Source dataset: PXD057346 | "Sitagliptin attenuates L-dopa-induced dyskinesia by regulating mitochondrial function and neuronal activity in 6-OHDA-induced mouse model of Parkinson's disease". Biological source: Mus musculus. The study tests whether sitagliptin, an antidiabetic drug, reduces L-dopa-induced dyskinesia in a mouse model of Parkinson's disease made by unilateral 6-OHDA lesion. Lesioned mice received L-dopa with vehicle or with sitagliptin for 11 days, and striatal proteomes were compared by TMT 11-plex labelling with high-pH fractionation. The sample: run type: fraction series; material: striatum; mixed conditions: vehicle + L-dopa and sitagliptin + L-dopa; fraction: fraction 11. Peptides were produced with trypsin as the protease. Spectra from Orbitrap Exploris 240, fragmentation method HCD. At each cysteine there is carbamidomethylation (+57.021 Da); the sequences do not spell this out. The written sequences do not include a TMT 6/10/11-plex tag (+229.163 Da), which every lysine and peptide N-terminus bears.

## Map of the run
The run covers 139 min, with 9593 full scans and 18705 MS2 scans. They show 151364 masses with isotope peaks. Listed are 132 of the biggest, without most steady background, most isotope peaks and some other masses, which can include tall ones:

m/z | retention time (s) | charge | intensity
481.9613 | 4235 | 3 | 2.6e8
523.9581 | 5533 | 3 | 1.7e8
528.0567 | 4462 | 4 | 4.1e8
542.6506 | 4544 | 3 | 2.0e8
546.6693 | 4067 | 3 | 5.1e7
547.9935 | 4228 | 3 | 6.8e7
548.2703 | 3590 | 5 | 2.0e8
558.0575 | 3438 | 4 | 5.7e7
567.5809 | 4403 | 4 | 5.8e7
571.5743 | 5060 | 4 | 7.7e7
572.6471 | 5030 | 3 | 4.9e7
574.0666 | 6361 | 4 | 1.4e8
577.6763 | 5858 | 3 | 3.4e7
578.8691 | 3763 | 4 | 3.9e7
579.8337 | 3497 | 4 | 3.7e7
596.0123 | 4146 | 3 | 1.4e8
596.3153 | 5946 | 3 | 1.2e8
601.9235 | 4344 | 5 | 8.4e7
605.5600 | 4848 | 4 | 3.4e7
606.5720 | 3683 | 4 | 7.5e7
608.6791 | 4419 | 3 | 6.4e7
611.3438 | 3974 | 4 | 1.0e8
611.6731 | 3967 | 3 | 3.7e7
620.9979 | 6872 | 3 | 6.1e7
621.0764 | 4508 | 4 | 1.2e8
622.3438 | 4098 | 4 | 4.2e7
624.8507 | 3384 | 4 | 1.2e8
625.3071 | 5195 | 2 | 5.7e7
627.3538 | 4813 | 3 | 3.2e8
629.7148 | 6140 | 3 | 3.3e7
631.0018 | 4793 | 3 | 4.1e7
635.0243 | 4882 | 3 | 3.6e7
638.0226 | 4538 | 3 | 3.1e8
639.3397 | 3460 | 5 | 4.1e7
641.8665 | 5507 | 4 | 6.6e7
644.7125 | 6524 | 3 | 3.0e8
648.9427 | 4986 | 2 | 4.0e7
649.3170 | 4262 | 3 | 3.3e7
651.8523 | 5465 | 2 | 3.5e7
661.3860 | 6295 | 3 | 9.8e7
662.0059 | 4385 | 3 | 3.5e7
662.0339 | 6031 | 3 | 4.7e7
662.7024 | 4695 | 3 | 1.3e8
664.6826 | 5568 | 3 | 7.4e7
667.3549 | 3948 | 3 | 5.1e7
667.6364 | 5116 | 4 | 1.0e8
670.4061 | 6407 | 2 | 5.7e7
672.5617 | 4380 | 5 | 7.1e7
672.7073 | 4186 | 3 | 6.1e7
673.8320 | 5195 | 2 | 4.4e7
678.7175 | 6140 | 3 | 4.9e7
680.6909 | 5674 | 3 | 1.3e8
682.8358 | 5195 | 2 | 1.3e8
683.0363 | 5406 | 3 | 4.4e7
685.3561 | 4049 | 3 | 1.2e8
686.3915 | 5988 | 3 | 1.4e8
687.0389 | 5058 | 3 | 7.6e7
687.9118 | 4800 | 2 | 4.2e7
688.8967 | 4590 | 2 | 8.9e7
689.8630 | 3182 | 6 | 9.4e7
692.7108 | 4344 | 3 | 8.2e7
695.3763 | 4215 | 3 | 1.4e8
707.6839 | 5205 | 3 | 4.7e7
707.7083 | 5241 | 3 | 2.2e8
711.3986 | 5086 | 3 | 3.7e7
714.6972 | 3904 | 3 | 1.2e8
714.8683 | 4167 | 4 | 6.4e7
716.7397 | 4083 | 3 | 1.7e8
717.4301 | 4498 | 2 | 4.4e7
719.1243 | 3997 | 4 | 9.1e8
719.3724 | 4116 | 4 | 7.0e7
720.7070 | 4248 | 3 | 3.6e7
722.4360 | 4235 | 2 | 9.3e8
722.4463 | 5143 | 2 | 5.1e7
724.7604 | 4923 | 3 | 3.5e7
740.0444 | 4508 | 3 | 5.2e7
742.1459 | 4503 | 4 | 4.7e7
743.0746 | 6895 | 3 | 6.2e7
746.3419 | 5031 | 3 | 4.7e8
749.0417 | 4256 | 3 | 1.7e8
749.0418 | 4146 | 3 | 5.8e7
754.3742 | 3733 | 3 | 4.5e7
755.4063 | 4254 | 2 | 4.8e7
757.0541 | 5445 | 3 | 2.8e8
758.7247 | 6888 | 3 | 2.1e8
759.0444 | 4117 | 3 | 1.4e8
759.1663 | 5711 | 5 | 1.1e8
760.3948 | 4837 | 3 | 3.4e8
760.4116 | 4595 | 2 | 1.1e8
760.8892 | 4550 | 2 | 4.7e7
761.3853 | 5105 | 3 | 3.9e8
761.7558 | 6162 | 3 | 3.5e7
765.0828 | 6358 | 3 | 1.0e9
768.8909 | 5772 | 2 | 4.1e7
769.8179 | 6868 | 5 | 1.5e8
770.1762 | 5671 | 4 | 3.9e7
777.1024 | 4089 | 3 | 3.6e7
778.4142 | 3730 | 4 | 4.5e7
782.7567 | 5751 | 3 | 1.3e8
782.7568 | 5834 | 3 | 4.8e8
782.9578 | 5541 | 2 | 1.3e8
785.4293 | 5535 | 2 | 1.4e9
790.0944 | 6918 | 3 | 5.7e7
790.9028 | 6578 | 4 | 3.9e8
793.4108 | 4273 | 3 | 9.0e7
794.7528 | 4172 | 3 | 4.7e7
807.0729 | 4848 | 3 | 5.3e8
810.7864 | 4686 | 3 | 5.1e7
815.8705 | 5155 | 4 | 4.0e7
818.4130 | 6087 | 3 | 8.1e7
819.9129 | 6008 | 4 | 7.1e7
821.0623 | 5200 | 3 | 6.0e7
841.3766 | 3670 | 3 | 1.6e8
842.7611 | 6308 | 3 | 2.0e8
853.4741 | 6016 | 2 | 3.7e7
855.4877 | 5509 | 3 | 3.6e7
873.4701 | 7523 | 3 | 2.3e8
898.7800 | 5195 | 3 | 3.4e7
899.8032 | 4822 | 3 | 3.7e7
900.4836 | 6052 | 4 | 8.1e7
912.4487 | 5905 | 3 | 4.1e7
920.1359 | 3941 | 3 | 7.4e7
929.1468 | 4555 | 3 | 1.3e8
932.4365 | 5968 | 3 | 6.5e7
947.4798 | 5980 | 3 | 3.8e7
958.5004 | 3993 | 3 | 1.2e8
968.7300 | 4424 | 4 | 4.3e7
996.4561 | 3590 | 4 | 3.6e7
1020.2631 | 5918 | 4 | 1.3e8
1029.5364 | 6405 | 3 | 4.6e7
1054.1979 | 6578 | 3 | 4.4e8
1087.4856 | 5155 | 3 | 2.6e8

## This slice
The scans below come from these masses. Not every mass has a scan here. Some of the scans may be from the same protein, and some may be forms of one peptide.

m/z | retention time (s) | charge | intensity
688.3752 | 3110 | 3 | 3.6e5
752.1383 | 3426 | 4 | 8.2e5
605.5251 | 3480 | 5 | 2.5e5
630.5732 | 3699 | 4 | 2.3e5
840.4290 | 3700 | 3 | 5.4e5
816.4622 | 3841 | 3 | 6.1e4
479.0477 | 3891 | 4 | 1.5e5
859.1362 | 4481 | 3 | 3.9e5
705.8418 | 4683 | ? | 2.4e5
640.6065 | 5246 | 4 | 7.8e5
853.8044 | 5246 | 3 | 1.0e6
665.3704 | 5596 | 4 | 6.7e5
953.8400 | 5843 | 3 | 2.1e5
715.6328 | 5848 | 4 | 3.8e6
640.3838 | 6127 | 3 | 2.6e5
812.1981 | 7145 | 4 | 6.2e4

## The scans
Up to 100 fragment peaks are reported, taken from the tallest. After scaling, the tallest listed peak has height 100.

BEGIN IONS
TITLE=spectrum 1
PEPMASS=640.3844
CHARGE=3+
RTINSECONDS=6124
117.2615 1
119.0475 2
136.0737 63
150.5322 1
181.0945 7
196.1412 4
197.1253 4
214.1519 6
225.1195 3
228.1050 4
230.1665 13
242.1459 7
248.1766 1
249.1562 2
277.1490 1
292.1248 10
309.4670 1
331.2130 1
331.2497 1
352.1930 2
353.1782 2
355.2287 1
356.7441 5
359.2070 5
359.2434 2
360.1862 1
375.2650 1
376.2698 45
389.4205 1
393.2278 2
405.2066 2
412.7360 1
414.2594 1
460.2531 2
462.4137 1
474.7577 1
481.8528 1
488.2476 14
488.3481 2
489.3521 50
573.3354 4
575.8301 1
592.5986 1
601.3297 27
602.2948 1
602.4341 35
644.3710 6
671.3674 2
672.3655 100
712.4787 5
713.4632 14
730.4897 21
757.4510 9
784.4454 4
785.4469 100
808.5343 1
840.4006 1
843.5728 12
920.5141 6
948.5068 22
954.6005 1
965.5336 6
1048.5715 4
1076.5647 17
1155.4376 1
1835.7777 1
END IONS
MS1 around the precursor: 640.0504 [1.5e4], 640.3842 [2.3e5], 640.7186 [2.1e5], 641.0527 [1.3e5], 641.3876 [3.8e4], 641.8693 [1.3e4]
Interpretation: EELALYQIQLLK - confident
Marked peaks: [(672.3655, "b4"), (785.4469, "b5"), (136.0737, "Imm-Y"), (489.3521, "y2"), (376.2698, "y1"), (602.4341, "y3"), (601.3297, "b3"), (948.5068, "b6"), (730.4897, "y4"), (1076.5647, "b7"), (713.4632, "y4-17"), (488.2476, "b2"), (230.1665, "tag ion"), (843.5728, "y5"), (292.1248, "int(YQ)"), (757.4510, "a5"), (242.1459, "int(QI)"), (644.3710, "a4"), (214.1519, "int(QI-28)"), (920.5141, "a6"), (712.4787, "y4-18"), (359.2070, "b1"), (573.3354, "a3"), (1048.5715, "a7"), (405.2066, "int(LYQ)"), (249.1562, "int(LY-28)"), (460.2531, "a2"), (359.2434, "y1-17"), (277.1490, "int(LY)"), (954.6005, "y6-17"), (355.2287, "int(IQL)"), (331.2130, "a1")]

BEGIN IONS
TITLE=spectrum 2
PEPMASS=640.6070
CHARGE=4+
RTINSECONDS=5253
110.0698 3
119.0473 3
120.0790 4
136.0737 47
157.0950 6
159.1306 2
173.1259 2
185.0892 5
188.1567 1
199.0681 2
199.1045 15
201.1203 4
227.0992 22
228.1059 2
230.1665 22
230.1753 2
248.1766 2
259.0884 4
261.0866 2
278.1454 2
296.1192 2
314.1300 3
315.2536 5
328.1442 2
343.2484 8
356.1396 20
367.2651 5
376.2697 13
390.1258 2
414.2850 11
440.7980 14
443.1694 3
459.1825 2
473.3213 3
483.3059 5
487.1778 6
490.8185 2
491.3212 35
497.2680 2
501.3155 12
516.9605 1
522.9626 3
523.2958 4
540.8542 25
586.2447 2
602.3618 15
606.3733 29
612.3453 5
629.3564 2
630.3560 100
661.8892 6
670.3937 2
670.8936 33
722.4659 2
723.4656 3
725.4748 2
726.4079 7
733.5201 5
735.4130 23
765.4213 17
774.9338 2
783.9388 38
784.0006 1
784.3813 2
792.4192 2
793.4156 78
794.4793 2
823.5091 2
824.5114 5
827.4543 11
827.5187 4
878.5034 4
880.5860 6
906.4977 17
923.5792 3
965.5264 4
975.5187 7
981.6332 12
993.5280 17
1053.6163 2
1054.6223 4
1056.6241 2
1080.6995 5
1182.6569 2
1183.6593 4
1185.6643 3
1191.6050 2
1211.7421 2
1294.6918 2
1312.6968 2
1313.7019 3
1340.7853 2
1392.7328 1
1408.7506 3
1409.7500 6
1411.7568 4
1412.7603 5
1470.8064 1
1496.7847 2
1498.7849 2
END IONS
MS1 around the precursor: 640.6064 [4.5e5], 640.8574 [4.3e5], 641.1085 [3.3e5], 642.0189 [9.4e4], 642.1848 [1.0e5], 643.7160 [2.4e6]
Interpretation: LASEYLSPEEMVTFKK - confident
Marked peaks: [(630.3560, "b4"), (793.4156, "b5"), (136.0737, "Imm-Y"), (783.9388, "y9^2+"), (491.3212, "y4^2+"), (670.8936, "y7^2+"), (606.3733, "y6^2+"), (540.8542, "y5^2+"), (735.4130, "y8^2+"), (230.1665, "tag ion"), (227.0992, "int(PE)"), (356.1396, "int(PEE)"), (906.4977, "b6"), (765.4213, "a5"), (993.5280, "b7"), (199.1045, "int(PE-28)"), (602.3618, "a4"), (440.7980, "y3^2+"), (376.2697, "y1"), (501.3155, "b3"), (981.6332, "y4"), (414.2850, "b2"), (827.4543, "y10^2+"), (343.2484, "b1"), (726.4079, "y8-18^2+"), (975.5187, "b7-18"), (661.8892, "y7-18^2+"), (880.5860, "y3"), (487.1778, "int(PEEM)"), (157.0950, "int(SP-28)"), (185.0892, "int(SP)"), (367.2651, "y2^2+"), (483.3059, "b3-18"), (612.3453, "b4-18"), (1080.6995, "y5"), (733.5201, "y2"), (315.2536, "a1"), (259.0884, "int(EE)"), (965.5264, "y12^2+"), (201.1203, "int(LS)"), (120.0790, "Imm-F"), (523.2958, "y9^3+ iso1"), (878.5034, "a6"), (522.9626, "y9^3+"), (314.1300, "int(SPE)"), (473.3213, "a3"), (443.1694, "int(SPEE)"), (1211.7421, "y6"), (774.9338, "y9-18^2+"), (390.1258, "int(EEM)"), (296.1192, "int(SPE-18)"), (261.0866, "int(EM)"), (173.1259, "int(LS-28)"), (586.2447, "int(PEEMV)"), (1340.7853, "y7")]

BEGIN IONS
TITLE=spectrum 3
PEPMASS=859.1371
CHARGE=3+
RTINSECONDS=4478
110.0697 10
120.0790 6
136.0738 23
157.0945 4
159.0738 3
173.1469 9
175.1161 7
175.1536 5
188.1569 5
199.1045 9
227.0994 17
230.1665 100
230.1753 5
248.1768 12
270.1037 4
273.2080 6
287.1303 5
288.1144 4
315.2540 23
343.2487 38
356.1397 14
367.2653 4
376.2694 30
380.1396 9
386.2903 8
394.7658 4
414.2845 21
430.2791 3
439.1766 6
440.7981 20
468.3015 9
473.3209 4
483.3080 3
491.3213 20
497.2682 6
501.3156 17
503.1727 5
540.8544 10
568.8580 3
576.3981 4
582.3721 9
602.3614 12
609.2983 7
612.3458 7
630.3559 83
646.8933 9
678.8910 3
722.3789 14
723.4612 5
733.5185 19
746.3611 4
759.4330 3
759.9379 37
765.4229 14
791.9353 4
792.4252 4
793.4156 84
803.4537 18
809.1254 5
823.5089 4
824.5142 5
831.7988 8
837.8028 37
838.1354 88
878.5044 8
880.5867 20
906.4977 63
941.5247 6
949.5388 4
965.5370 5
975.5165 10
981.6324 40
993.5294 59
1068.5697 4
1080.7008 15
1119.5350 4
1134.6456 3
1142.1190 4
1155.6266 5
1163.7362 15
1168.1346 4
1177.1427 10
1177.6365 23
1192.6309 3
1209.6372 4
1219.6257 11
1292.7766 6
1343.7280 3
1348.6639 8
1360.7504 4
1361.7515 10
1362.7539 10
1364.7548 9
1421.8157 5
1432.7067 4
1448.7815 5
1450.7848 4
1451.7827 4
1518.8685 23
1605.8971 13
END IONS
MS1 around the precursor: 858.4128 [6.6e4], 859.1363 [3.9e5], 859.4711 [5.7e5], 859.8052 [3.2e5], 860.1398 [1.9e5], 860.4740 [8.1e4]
Compared with scan 2, this peptide measures about 15.99 Da heavier. Shared peaks include scan 2's y2, y2^2+, y3, y3^2+, y4, y4^2+, y5 and y5^2+. Shifted by that mass, divided by the ion's charge: that scan's y7^2+ to 678.8910, y9^2+ to 791.9353.
Interpretation: LASEYLSPEEM(ox)VTFKK - confident
Marked peaks: [(230.1665, "tag ion"), (838.1354, "prec-64^3+ iso1"), (793.4156, "b5"), (630.3559, "b4"), (906.4977, "b6"), (993.5294, "b7"), (981.6324, "y4"), (343.2487, "b1"), (759.9379, "y9-64^2+"), (837.8028, "prec-64^3+"), (376.2694, "y1"), (1518.8685, "y9-64"), (315.2540, "a1"), (136.0738, "Imm-Y"), (414.2845, "b2"), (880.5867, "y3"), (440.7981, "y3^2+"), (491.3213, "y4^2+"), (733.5185, "y2"), (227.0994, "int(PE)"), (501.3156, "b3"), (1080.7008, "y5"), (1163.7362, "y6-64"), (765.4229, "a5"), (356.1397, "int(PEE)"), (1605.8971, "y10-64"), (602.3614, "a4"), (1219.6257, "b9"), (975.5165, "b7-18"), (540.8544, "y5^2+"), (380.1396, "int(SEY)"), (199.1045, "int(PE-28)"), (646.8933, "y7-64^2+"), (1348.6639, "b10"), (386.2903, "a2"), (878.5044, "a6"), (612.3458, "b4-18"), (1292.7766, "y7-64"), (120.0790, "Imm-F"), (965.5370, "a7"), (1421.8157, "y8-64"), (503.1727, "int(PEEM(ox))"), (288.1144, "int(ASE)"), (473.3209, "a3"), (791.9353, "y9^2+"), (270.1037, "int(ASE-18)"), (367.2653, "y2^2+"), (159.0738, "int(AS)"), (483.3080, "b3-18"), (678.8910, "y7^2+")]

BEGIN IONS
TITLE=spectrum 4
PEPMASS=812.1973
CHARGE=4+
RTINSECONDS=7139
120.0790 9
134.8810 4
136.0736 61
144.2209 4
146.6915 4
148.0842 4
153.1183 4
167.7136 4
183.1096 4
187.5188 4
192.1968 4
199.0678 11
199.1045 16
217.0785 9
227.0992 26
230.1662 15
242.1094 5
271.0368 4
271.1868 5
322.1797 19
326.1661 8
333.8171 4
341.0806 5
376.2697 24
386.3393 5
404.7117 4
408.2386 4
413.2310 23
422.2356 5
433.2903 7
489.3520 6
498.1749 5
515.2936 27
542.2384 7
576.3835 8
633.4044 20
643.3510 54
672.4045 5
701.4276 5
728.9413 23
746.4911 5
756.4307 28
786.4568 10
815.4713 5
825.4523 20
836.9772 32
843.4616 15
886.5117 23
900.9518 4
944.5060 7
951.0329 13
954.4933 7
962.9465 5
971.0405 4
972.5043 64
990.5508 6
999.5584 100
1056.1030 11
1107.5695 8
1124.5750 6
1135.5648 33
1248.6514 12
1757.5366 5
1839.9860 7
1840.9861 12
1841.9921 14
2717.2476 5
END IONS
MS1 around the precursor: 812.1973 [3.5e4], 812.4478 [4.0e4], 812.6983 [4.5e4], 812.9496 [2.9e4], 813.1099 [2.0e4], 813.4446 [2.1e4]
Interpretation: DGIQLSEYLPEVTDLLRAEQLGSLK - confident
Marked peaks: [(999.5584, "y16^2+"), (972.5043, "b7"), (136.0736, "Imm-Y"), (643.3510, "b4"), (1135.5648, "b8"), (836.9772, "y13^2+"), (756.4307, "b5"), (515.2936, "b3"), (227.0992, "int(PE)"), (376.2697, "y1"), (886.5117, "y14^2+"), (728.9413, "y11^2+"), (633.4044, "y4"), (825.4523, "b6-18"), (199.1045, "int(PE-28)"), (230.1662, "tag ion"), (843.4616, "b6"), (951.0329, "y15^2+"), (1248.6514, "b9"), (199.0678, "int(SE-18)"), (1056.1030, "y17^2+"), (786.4568, "y12^2+"), (217.0785, "int(SE)"), (1107.5695, "a8"), (326.1661, "int(PEV)"), (576.3835, "y3"), (542.2384, "int(PEVTD)"), (944.5060, "a7"), (954.4933, "b7-18"), (489.3520, "y2"), (990.5508, "y16-18^2+"), (746.4911, "y5"), (672.4045, "y10^2+"), (815.4713, "a6")]

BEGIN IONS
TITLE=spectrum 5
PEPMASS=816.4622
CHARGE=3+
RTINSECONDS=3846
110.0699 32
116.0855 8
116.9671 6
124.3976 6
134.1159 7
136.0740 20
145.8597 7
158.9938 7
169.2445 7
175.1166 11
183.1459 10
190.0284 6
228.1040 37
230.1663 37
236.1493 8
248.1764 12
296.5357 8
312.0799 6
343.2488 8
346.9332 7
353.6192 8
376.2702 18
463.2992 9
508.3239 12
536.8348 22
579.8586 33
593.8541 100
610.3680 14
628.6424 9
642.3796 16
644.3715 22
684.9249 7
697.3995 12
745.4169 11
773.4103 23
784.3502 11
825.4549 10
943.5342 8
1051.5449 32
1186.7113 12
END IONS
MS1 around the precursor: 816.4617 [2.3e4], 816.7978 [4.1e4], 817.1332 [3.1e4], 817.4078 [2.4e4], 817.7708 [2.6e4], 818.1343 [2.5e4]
Interpretation: KVSLEGNPIPEQSFSK - confident
Marked peaks: [(593.8541, "b7^2+"), (230.1663, "tag ion"), (1051.5449, "y7"), (536.8348, "b6^2+"), (376.2702, "y1"), (642.3796, "b8^2+"), (610.3680, "y3"), (508.3239, "b5^2+"), (697.3995, "y4"), (1186.7113, "b7"), (825.4549, "y5"), (463.2992, "y2")]

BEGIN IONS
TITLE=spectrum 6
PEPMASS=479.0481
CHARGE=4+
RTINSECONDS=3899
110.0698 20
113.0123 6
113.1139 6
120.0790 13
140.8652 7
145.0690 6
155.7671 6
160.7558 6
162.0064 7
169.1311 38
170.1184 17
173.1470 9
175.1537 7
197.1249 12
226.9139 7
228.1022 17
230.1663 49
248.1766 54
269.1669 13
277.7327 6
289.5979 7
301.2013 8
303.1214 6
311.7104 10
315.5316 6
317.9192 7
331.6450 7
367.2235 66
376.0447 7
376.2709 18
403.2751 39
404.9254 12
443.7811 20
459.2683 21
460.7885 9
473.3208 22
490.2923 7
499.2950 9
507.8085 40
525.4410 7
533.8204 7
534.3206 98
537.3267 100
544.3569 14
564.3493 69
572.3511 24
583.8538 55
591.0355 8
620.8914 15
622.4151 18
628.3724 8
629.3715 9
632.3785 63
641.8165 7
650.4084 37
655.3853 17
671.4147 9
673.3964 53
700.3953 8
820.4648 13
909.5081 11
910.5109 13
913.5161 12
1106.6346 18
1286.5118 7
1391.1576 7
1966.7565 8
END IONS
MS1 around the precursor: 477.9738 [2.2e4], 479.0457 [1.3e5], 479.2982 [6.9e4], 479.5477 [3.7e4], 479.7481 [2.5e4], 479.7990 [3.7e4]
Interpretation: ATGLTILQSGIRPK - confident
Marked peaks: [(564.3493, "y8^2+"), (673.3964, "b5"), (230.1663, "tag ion"), (507.8085, "y7^2+"), (572.3511, "b4"), (473.3208, "y2"), (459.2683, "b3"), (443.7811, "y6^2+"), (376.2709, "y1"), (655.3853, "b5-18"), (620.8914, "y9^2+"), (544.3569, "a4"), (499.2950, "y7-17^2+"), (671.4147, "y10^2+"), (301.2013, "b1")]

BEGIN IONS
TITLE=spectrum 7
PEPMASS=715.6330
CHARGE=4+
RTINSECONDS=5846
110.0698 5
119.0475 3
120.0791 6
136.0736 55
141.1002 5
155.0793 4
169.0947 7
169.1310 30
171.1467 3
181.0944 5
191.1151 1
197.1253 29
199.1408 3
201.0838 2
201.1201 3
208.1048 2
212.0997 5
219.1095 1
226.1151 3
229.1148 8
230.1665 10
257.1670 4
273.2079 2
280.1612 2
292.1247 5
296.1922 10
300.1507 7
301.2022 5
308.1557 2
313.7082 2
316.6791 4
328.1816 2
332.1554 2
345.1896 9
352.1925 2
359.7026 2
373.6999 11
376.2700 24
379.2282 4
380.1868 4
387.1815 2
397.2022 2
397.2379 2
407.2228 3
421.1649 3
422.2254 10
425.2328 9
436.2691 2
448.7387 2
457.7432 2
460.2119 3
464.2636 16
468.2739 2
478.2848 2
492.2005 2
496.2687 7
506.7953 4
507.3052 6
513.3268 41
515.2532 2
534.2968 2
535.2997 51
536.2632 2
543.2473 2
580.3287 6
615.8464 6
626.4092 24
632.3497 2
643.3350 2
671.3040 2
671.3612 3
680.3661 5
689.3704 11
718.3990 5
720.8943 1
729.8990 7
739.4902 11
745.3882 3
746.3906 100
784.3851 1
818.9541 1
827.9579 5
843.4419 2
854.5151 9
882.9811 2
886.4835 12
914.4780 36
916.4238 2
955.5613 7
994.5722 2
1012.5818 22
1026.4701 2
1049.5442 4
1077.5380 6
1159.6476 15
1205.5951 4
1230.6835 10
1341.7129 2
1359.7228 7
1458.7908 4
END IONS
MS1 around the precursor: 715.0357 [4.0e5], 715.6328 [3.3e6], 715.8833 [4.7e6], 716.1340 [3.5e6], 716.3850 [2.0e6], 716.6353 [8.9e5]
Interpretation: AYAPGGPAYQPVVEAFGTDILHK - confident
Marked peaks: [(746.3906, "b6"), (136.0736, "Imm-Y"), (535.2997, "b3"), (513.3268, "y2"), (914.4780, "b8"), (169.1310, "int(PV-28)"), (197.1253, "int(PV)"), (626.4092, "y3"), (376.2700, "y1"), (1012.5818, "y7"), (464.2636, "b2"), (1159.6476, "y8"), (886.4835, "a8"), (739.4902, "y4"), (689.3704, "b5"), (230.1665, "tag ion"), (1230.6835, "y9"), (296.1922, "int(PVV)"), (425.2328, "int(PVVE)"), (854.5151, "y5"), (229.1148, "int(VE)"), (1359.7228, "y10"), (300.1507, "int(VEA)"), (729.8990, "y11^2+"), (496.2687, "int(PVVEA)"), (169.0947, "int(AP)"), (955.5613, "y6"), (1077.5380, "b9"), (580.3287, "y8^2+"), (507.3052, "a3"), (615.8464, "y9^2+"), (120.0791, "Imm-F"), (212.0997, "int(PGG)"), (292.1247, "int(YQ)"), (301.2022, "b1"), (827.9579, "y13^2+"), (718.3990, "a6"), (680.3661, "y10^2+"), (141.1002, "int(AP-28)"), (110.0698, "Imm-H"), (506.7953, "y7^2+"), (155.0793, "int(PG)"), (257.1670, "y2^2+"), (1205.5951, "b10"), (1458.7908, "y11"), (380.1868, "int(PGGPA)"), (1049.5442, "a9"), (421.1649, "int(FGTD)"), (171.1467, "int(VV-28)"), (671.3612, "b5-18"), (201.1201, "int(VE-28)"), (460.2119, "int(PAYQ)"), (199.1408, "int(VV)"), (226.1151, "int(QP)"), (1341.7129, "y10-18"), (436.2691, "a2"), (843.4419, "b7"), (882.9811, "y14-18^2+"), (201.0838, "int(EA)"), (994.5722, "y7-18"), (328.1816, "int(VVE)"), (543.2473, "int(PGGPAY)"), (313.7082, "y3^2+"), (478.2848, "y6^2+"), (332.1554, "int(YAP)"), (273.2079, "a1"), (643.3350, "int(PVVEAF)"), (632.3497, "b4"), (387.1815, "int(GTDI)"), (720.8943, "y11-18^2+"), (191.1151, "int(AF-28)"), (219.1095, "int(AF)"), (818.9541, "y13-18^2+")]

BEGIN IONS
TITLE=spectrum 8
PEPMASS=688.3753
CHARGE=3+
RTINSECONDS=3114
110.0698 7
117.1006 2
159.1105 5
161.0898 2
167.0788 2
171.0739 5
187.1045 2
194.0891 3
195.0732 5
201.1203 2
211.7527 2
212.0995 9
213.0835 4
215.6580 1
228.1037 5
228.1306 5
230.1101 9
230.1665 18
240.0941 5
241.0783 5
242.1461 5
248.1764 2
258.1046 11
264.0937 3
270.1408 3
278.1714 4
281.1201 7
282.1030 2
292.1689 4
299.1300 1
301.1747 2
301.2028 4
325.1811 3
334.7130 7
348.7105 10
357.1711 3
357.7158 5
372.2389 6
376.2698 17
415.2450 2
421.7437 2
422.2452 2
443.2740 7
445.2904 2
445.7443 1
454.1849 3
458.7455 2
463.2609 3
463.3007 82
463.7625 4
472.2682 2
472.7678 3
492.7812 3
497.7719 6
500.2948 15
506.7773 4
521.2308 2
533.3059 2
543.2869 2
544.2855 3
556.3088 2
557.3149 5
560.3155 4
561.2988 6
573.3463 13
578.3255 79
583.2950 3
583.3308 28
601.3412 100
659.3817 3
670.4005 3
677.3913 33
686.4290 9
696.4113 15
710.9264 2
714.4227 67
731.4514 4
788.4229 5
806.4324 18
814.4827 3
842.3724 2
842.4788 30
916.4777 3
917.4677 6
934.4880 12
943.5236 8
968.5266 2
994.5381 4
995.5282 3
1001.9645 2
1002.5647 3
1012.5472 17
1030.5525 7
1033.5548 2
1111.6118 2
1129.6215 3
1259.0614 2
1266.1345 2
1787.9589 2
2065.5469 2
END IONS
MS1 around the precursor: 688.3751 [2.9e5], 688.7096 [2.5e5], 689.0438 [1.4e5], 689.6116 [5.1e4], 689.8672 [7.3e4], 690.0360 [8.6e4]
Interpretation: unidentified

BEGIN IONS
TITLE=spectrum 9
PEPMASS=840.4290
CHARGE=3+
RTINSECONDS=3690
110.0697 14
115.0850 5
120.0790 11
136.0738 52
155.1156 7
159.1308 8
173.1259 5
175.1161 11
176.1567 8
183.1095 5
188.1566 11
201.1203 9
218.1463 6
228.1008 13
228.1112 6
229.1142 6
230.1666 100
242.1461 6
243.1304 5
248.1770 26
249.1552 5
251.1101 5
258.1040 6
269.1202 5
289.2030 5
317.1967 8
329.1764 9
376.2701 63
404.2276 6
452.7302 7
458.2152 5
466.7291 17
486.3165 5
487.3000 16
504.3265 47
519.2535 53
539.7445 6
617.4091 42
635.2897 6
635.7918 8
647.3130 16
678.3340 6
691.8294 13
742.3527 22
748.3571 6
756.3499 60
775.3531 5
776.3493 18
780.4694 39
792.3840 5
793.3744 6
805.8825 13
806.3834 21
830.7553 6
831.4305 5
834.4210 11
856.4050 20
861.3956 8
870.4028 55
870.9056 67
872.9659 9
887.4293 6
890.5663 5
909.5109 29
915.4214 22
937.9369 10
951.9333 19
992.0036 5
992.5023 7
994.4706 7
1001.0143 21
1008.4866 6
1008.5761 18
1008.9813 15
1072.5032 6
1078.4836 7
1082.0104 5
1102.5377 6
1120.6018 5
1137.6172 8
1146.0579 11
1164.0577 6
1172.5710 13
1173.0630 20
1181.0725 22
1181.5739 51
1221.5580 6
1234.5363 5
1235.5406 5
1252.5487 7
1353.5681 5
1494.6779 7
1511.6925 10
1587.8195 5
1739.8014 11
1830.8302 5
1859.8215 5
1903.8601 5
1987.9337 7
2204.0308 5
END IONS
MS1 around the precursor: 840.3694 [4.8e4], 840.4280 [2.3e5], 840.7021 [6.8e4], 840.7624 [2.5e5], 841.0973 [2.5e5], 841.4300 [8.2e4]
Interpretation: SSDQERYSSLEVEYLQK - confident
Marked peaks: [(230.1666, "tag ion"), (870.9056, "b13^2+ iso1"), (376.2701, "y1"), (756.3499, "b11^2+"), (870.4028, "b13^2+"), (519.2535, "b3"), (136.0738, "Imm-Y"), (504.3265, "y2"), (617.4091, "y3"), (780.4694, "y4"), (909.5109, "y5"), (915.4214, "b6-17"), (806.3834, "b12^2+ iso1"), (1001.0143, "y14^2+"), (951.9333, "b14^2+"), (1008.5761, "y6"), (776.3493, "b5"), (466.7291, "b6^2+"), (647.3130, "b4"), (487.3000, "y2-17"), (805.8825, "b12^2+"), (691.8294, "b10^2+"), (834.4210, "prec-18^3+"), (1739.8014, "b13"), (1511.6925, "b11"), (201.1203, "int(SL)"), (1137.6172, "y7"), (635.7918, "b9^2+ iso1"), (317.1967, "b1"), (861.3956, "b13-18^2+"), (1078.4836, "b7-17"), (1252.5487, "b9-17"), (992.5023, "y14-17^2+"), (1494.6779, "b11-17"), (1072.5032, "b16^2+"), (539.7445, "b7-17^2+"), (258.1040, "int(QE)"), (229.1142, "int(EV)"), (635.2897, "b9^2+"), (242.1461, "int(LQ)"), (404.2276, "b2"), (748.3571, "a5"), (173.1259, "int(SL-28)"), (486.3165, "y2-18"), (458.2152, "b6-17^2+"), (243.1304, "int(LE)"), (1587.8195, "y11"), (992.0036, "y14-18^2+"), (183.1095, "int(SL-18)"), (289.2030, "a1")]

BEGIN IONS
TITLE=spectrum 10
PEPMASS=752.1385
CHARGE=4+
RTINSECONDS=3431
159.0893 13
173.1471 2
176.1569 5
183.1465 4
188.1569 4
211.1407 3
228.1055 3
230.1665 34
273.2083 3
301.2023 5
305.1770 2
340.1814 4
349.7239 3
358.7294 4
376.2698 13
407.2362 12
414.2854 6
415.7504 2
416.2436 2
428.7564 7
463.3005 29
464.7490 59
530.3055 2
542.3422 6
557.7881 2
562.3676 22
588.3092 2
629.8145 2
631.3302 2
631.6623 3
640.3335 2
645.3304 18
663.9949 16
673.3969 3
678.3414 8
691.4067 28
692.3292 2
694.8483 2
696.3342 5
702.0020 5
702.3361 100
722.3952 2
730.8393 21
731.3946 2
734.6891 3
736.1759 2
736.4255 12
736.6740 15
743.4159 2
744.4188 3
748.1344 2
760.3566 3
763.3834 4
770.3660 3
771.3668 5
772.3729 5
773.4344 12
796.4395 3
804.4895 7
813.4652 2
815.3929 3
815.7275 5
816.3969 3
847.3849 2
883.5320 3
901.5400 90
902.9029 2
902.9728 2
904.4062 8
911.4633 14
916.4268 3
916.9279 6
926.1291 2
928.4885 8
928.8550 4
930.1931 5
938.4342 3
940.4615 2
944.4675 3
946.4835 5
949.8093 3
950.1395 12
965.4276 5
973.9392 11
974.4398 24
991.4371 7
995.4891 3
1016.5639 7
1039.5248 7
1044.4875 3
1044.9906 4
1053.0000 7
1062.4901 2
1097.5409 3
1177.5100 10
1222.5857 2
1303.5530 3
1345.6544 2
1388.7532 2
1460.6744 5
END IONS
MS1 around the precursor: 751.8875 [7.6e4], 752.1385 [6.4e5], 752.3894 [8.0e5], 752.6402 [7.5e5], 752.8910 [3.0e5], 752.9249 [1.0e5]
Interpretation: ALQRDDWSGSDGKDDPIEVSK - confident
Marked peaks: [(702.3361, "b15^3+"), (901.5400, "y6"), (464.7490, "b6^2+"), (230.1665, "tag ion"), (463.3005, "y2"), (691.4067, "y4"), (562.3676, "y3"), (730.8393, "b11^2+"), (645.3304, "int(DGKD)"), (663.9949, "b14^3+"), (911.4633, "b6-17"), (159.0893, "Imm-W"), (376.2698, "y1"), (773.4344, "y10^2+"), (407.2362, "b5^2+"), (928.4885, "b6"), (1016.5639, "y7"), (1053.0000, "b15^2+"), (1039.5248, "y15^2+"), (804.4895, "y5"), (542.3422, "b3"), (414.2854, "b2"), (815.7275, "b18^3+ iso1"), (1460.6744, "b11"), (301.2023, "b1"), (946.4835, "y14^2+"), (1044.9906, "b15-17^2+ iso1"), (340.1814, "int(PIE)"), (183.1465, "int(PI-28)"), (883.5320, "y6-18"), (673.3969, "y4-18"), (349.7239, "b4^2+"), (734.6891, "b16^3+"), (1097.5409, "b7-17"), (796.4395, "b5-17"), (631.6623, "y14^3+ iso1"), (1044.4875, "b15-17^2+"), (211.1407, "int(PI)"), (995.4891, "b14^2+"), (815.3929, "b18^3+"), (273.2083, "a1"), (813.4652, "b5"), (1345.6544, "b10"), (1222.5857, "b18^2+"), (557.7881, "b7^2+"), (631.3302, "y14^3+"), (588.3092, "int(KDD)"), (629.8145, "b9^2+"), (902.9728, "y13^2+"), (530.3055, "int(DGK)")]

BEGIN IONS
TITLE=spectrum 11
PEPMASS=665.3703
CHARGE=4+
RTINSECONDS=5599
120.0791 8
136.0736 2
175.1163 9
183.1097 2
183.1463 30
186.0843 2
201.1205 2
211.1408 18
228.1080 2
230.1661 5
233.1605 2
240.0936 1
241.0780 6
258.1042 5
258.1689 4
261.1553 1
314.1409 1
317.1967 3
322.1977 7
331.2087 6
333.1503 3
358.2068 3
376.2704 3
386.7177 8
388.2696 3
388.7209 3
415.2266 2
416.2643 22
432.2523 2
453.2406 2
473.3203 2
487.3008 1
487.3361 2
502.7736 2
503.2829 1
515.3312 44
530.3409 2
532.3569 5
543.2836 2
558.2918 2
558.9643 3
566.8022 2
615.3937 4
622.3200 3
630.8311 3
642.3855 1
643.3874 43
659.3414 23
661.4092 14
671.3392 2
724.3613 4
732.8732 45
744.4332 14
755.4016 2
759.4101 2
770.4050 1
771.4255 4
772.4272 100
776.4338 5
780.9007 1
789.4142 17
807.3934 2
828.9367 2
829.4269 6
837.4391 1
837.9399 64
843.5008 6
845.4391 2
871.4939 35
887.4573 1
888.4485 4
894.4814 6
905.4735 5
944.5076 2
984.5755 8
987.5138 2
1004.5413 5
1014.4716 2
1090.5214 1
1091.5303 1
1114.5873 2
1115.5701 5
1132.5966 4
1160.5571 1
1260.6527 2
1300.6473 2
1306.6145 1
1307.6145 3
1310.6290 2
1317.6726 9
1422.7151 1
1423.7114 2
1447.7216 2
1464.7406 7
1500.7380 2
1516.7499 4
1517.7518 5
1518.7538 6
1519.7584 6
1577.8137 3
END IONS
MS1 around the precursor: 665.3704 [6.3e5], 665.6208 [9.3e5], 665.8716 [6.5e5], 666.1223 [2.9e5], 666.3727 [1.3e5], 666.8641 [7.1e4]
Interpretation: SVVQEVLPLFGQQVEDKER - confident
Marked peaks: [(772.4272, "b5"), (837.9399, "y12^2+"), (732.8732, "y10^2+"), (515.3312, "b3"), (643.3874, "b4"), (871.4939, "b6"), (183.1463, "int(LP-28)"), (659.3414, "y9^2+"), (416.2643, "b2"), (211.1408, "int(LP)"), (789.4142, "y11^2+"), (744.4332, "a5"), (661.4092, "y3"), (1317.6726, "y9"), (175.1163, "y1"), (120.0791, "Imm-F"), (984.5755, "b7"), (1464.7406, "y10"), (829.4269, "y12-17^2+"), (331.2087, "y3^2+"), (894.4814, "y13^2+"), (843.5008, "a6"), (230.1661, "tag ion"), (258.1042, "int(QE)"), (776.4338, "y4"), (1004.5413, "y6"), (905.4735, "y5"), (1115.5701, "y7-17"), (1132.5966, "y7"), (888.4485, "y5-17"), (724.3613, "y10-17^2+"), (615.3937, "a4"), (317.1967, "b1"), (630.8311, "y8^2+"), (388.7209, "y4^2+"), (388.2696, "a2"), (358.2068, "int(PLF)"), (1577.8137, "y11"), (622.3200, "y8-17^2+"), (558.9643, "y12^3+"), (333.1503, "int(FGQ)"), (759.4101, "y4-17"), (1260.6527, "y8"), (1300.6473, "y9-17"), (487.3361, "a3"), (987.5138, "y6-17"), (671.3392, "int(PLFGQQ)"), (828.9367, "y12-18^2+"), (502.7736, "y6^2+"), (543.2836, "int(PLFGQ)"), (1447.7216, "y10-17"), (566.8022, "y7^2+"), (755.4016, "b5-17"), (453.2406, "y5^2+"), (233.1605, "int(LF-28)"), (186.0843, "int(GQ)"), (1114.5873, "y7-18"), (415.2266, "int(PLFG)"), (558.2918, "y7-17^2+"), (887.4573, "y5-18"), (780.9007, "y11-17^2+"), (240.0936, "int(QE-18)"), (314.1409, "int(GQQ)"), (261.1553, "int(LF)"), (487.3008, "int(KE)")]

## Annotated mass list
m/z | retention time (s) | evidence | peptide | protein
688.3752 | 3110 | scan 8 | not assigned | -
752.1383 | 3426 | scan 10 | ALQRDDWSGSDGKDDPIEVSK | Nup133
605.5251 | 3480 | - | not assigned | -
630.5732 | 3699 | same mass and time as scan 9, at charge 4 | SSDQERYSSLEVEYLQK | Nup133
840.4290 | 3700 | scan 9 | SSDQERYSSLEVEYLQK | Nup133
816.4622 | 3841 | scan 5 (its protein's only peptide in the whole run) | KVSLEGNPIPEQSFSK | Lrrc71 (rests on one peptide)
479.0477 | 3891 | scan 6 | ATGLTILQSGIRPK | Ptprn2
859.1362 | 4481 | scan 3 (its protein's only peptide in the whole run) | LASEYLSPEEM(ox)VTFKK | Sart1 (rests on one peptide)
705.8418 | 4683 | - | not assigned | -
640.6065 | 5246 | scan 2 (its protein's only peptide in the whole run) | LASEYLSPEEMVTFKK | Sart1 (rests on one peptide)
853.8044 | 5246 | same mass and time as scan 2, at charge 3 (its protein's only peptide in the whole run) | LASEYLSPEEMVTFKK | Sart1 (rests on one peptide)
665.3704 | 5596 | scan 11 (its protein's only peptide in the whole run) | SVVQEVLPLFGQQVEDKER | Dgkq (rests on one peptide)
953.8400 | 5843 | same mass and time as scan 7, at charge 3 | AYAPGGPAYQPVVEAFGTDILHK | Coasy
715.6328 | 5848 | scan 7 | AYAPGGPAYQPVVEAFGTDILHK | Coasy
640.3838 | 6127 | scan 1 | EELALYQIQLLK | Coasy
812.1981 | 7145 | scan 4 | DGIQLSEYLPEVTDLLRAEQLGSLK | Nup133

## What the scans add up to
- Scans 1 and 7: 2 peptides of Bifunctional coenzyme A synthase (Coasy, Q9DBL7). These scans cover residues 307-318 and 394-416 of its 563 residues.
- Scans 4, 9 and 10: 3 peptides of Nuclear pore complex protein Nup133 (Nup133, Q8R0G9). These scans cover residues 825-841, 1076-1096 and 1110-1134 of its 1155 residues.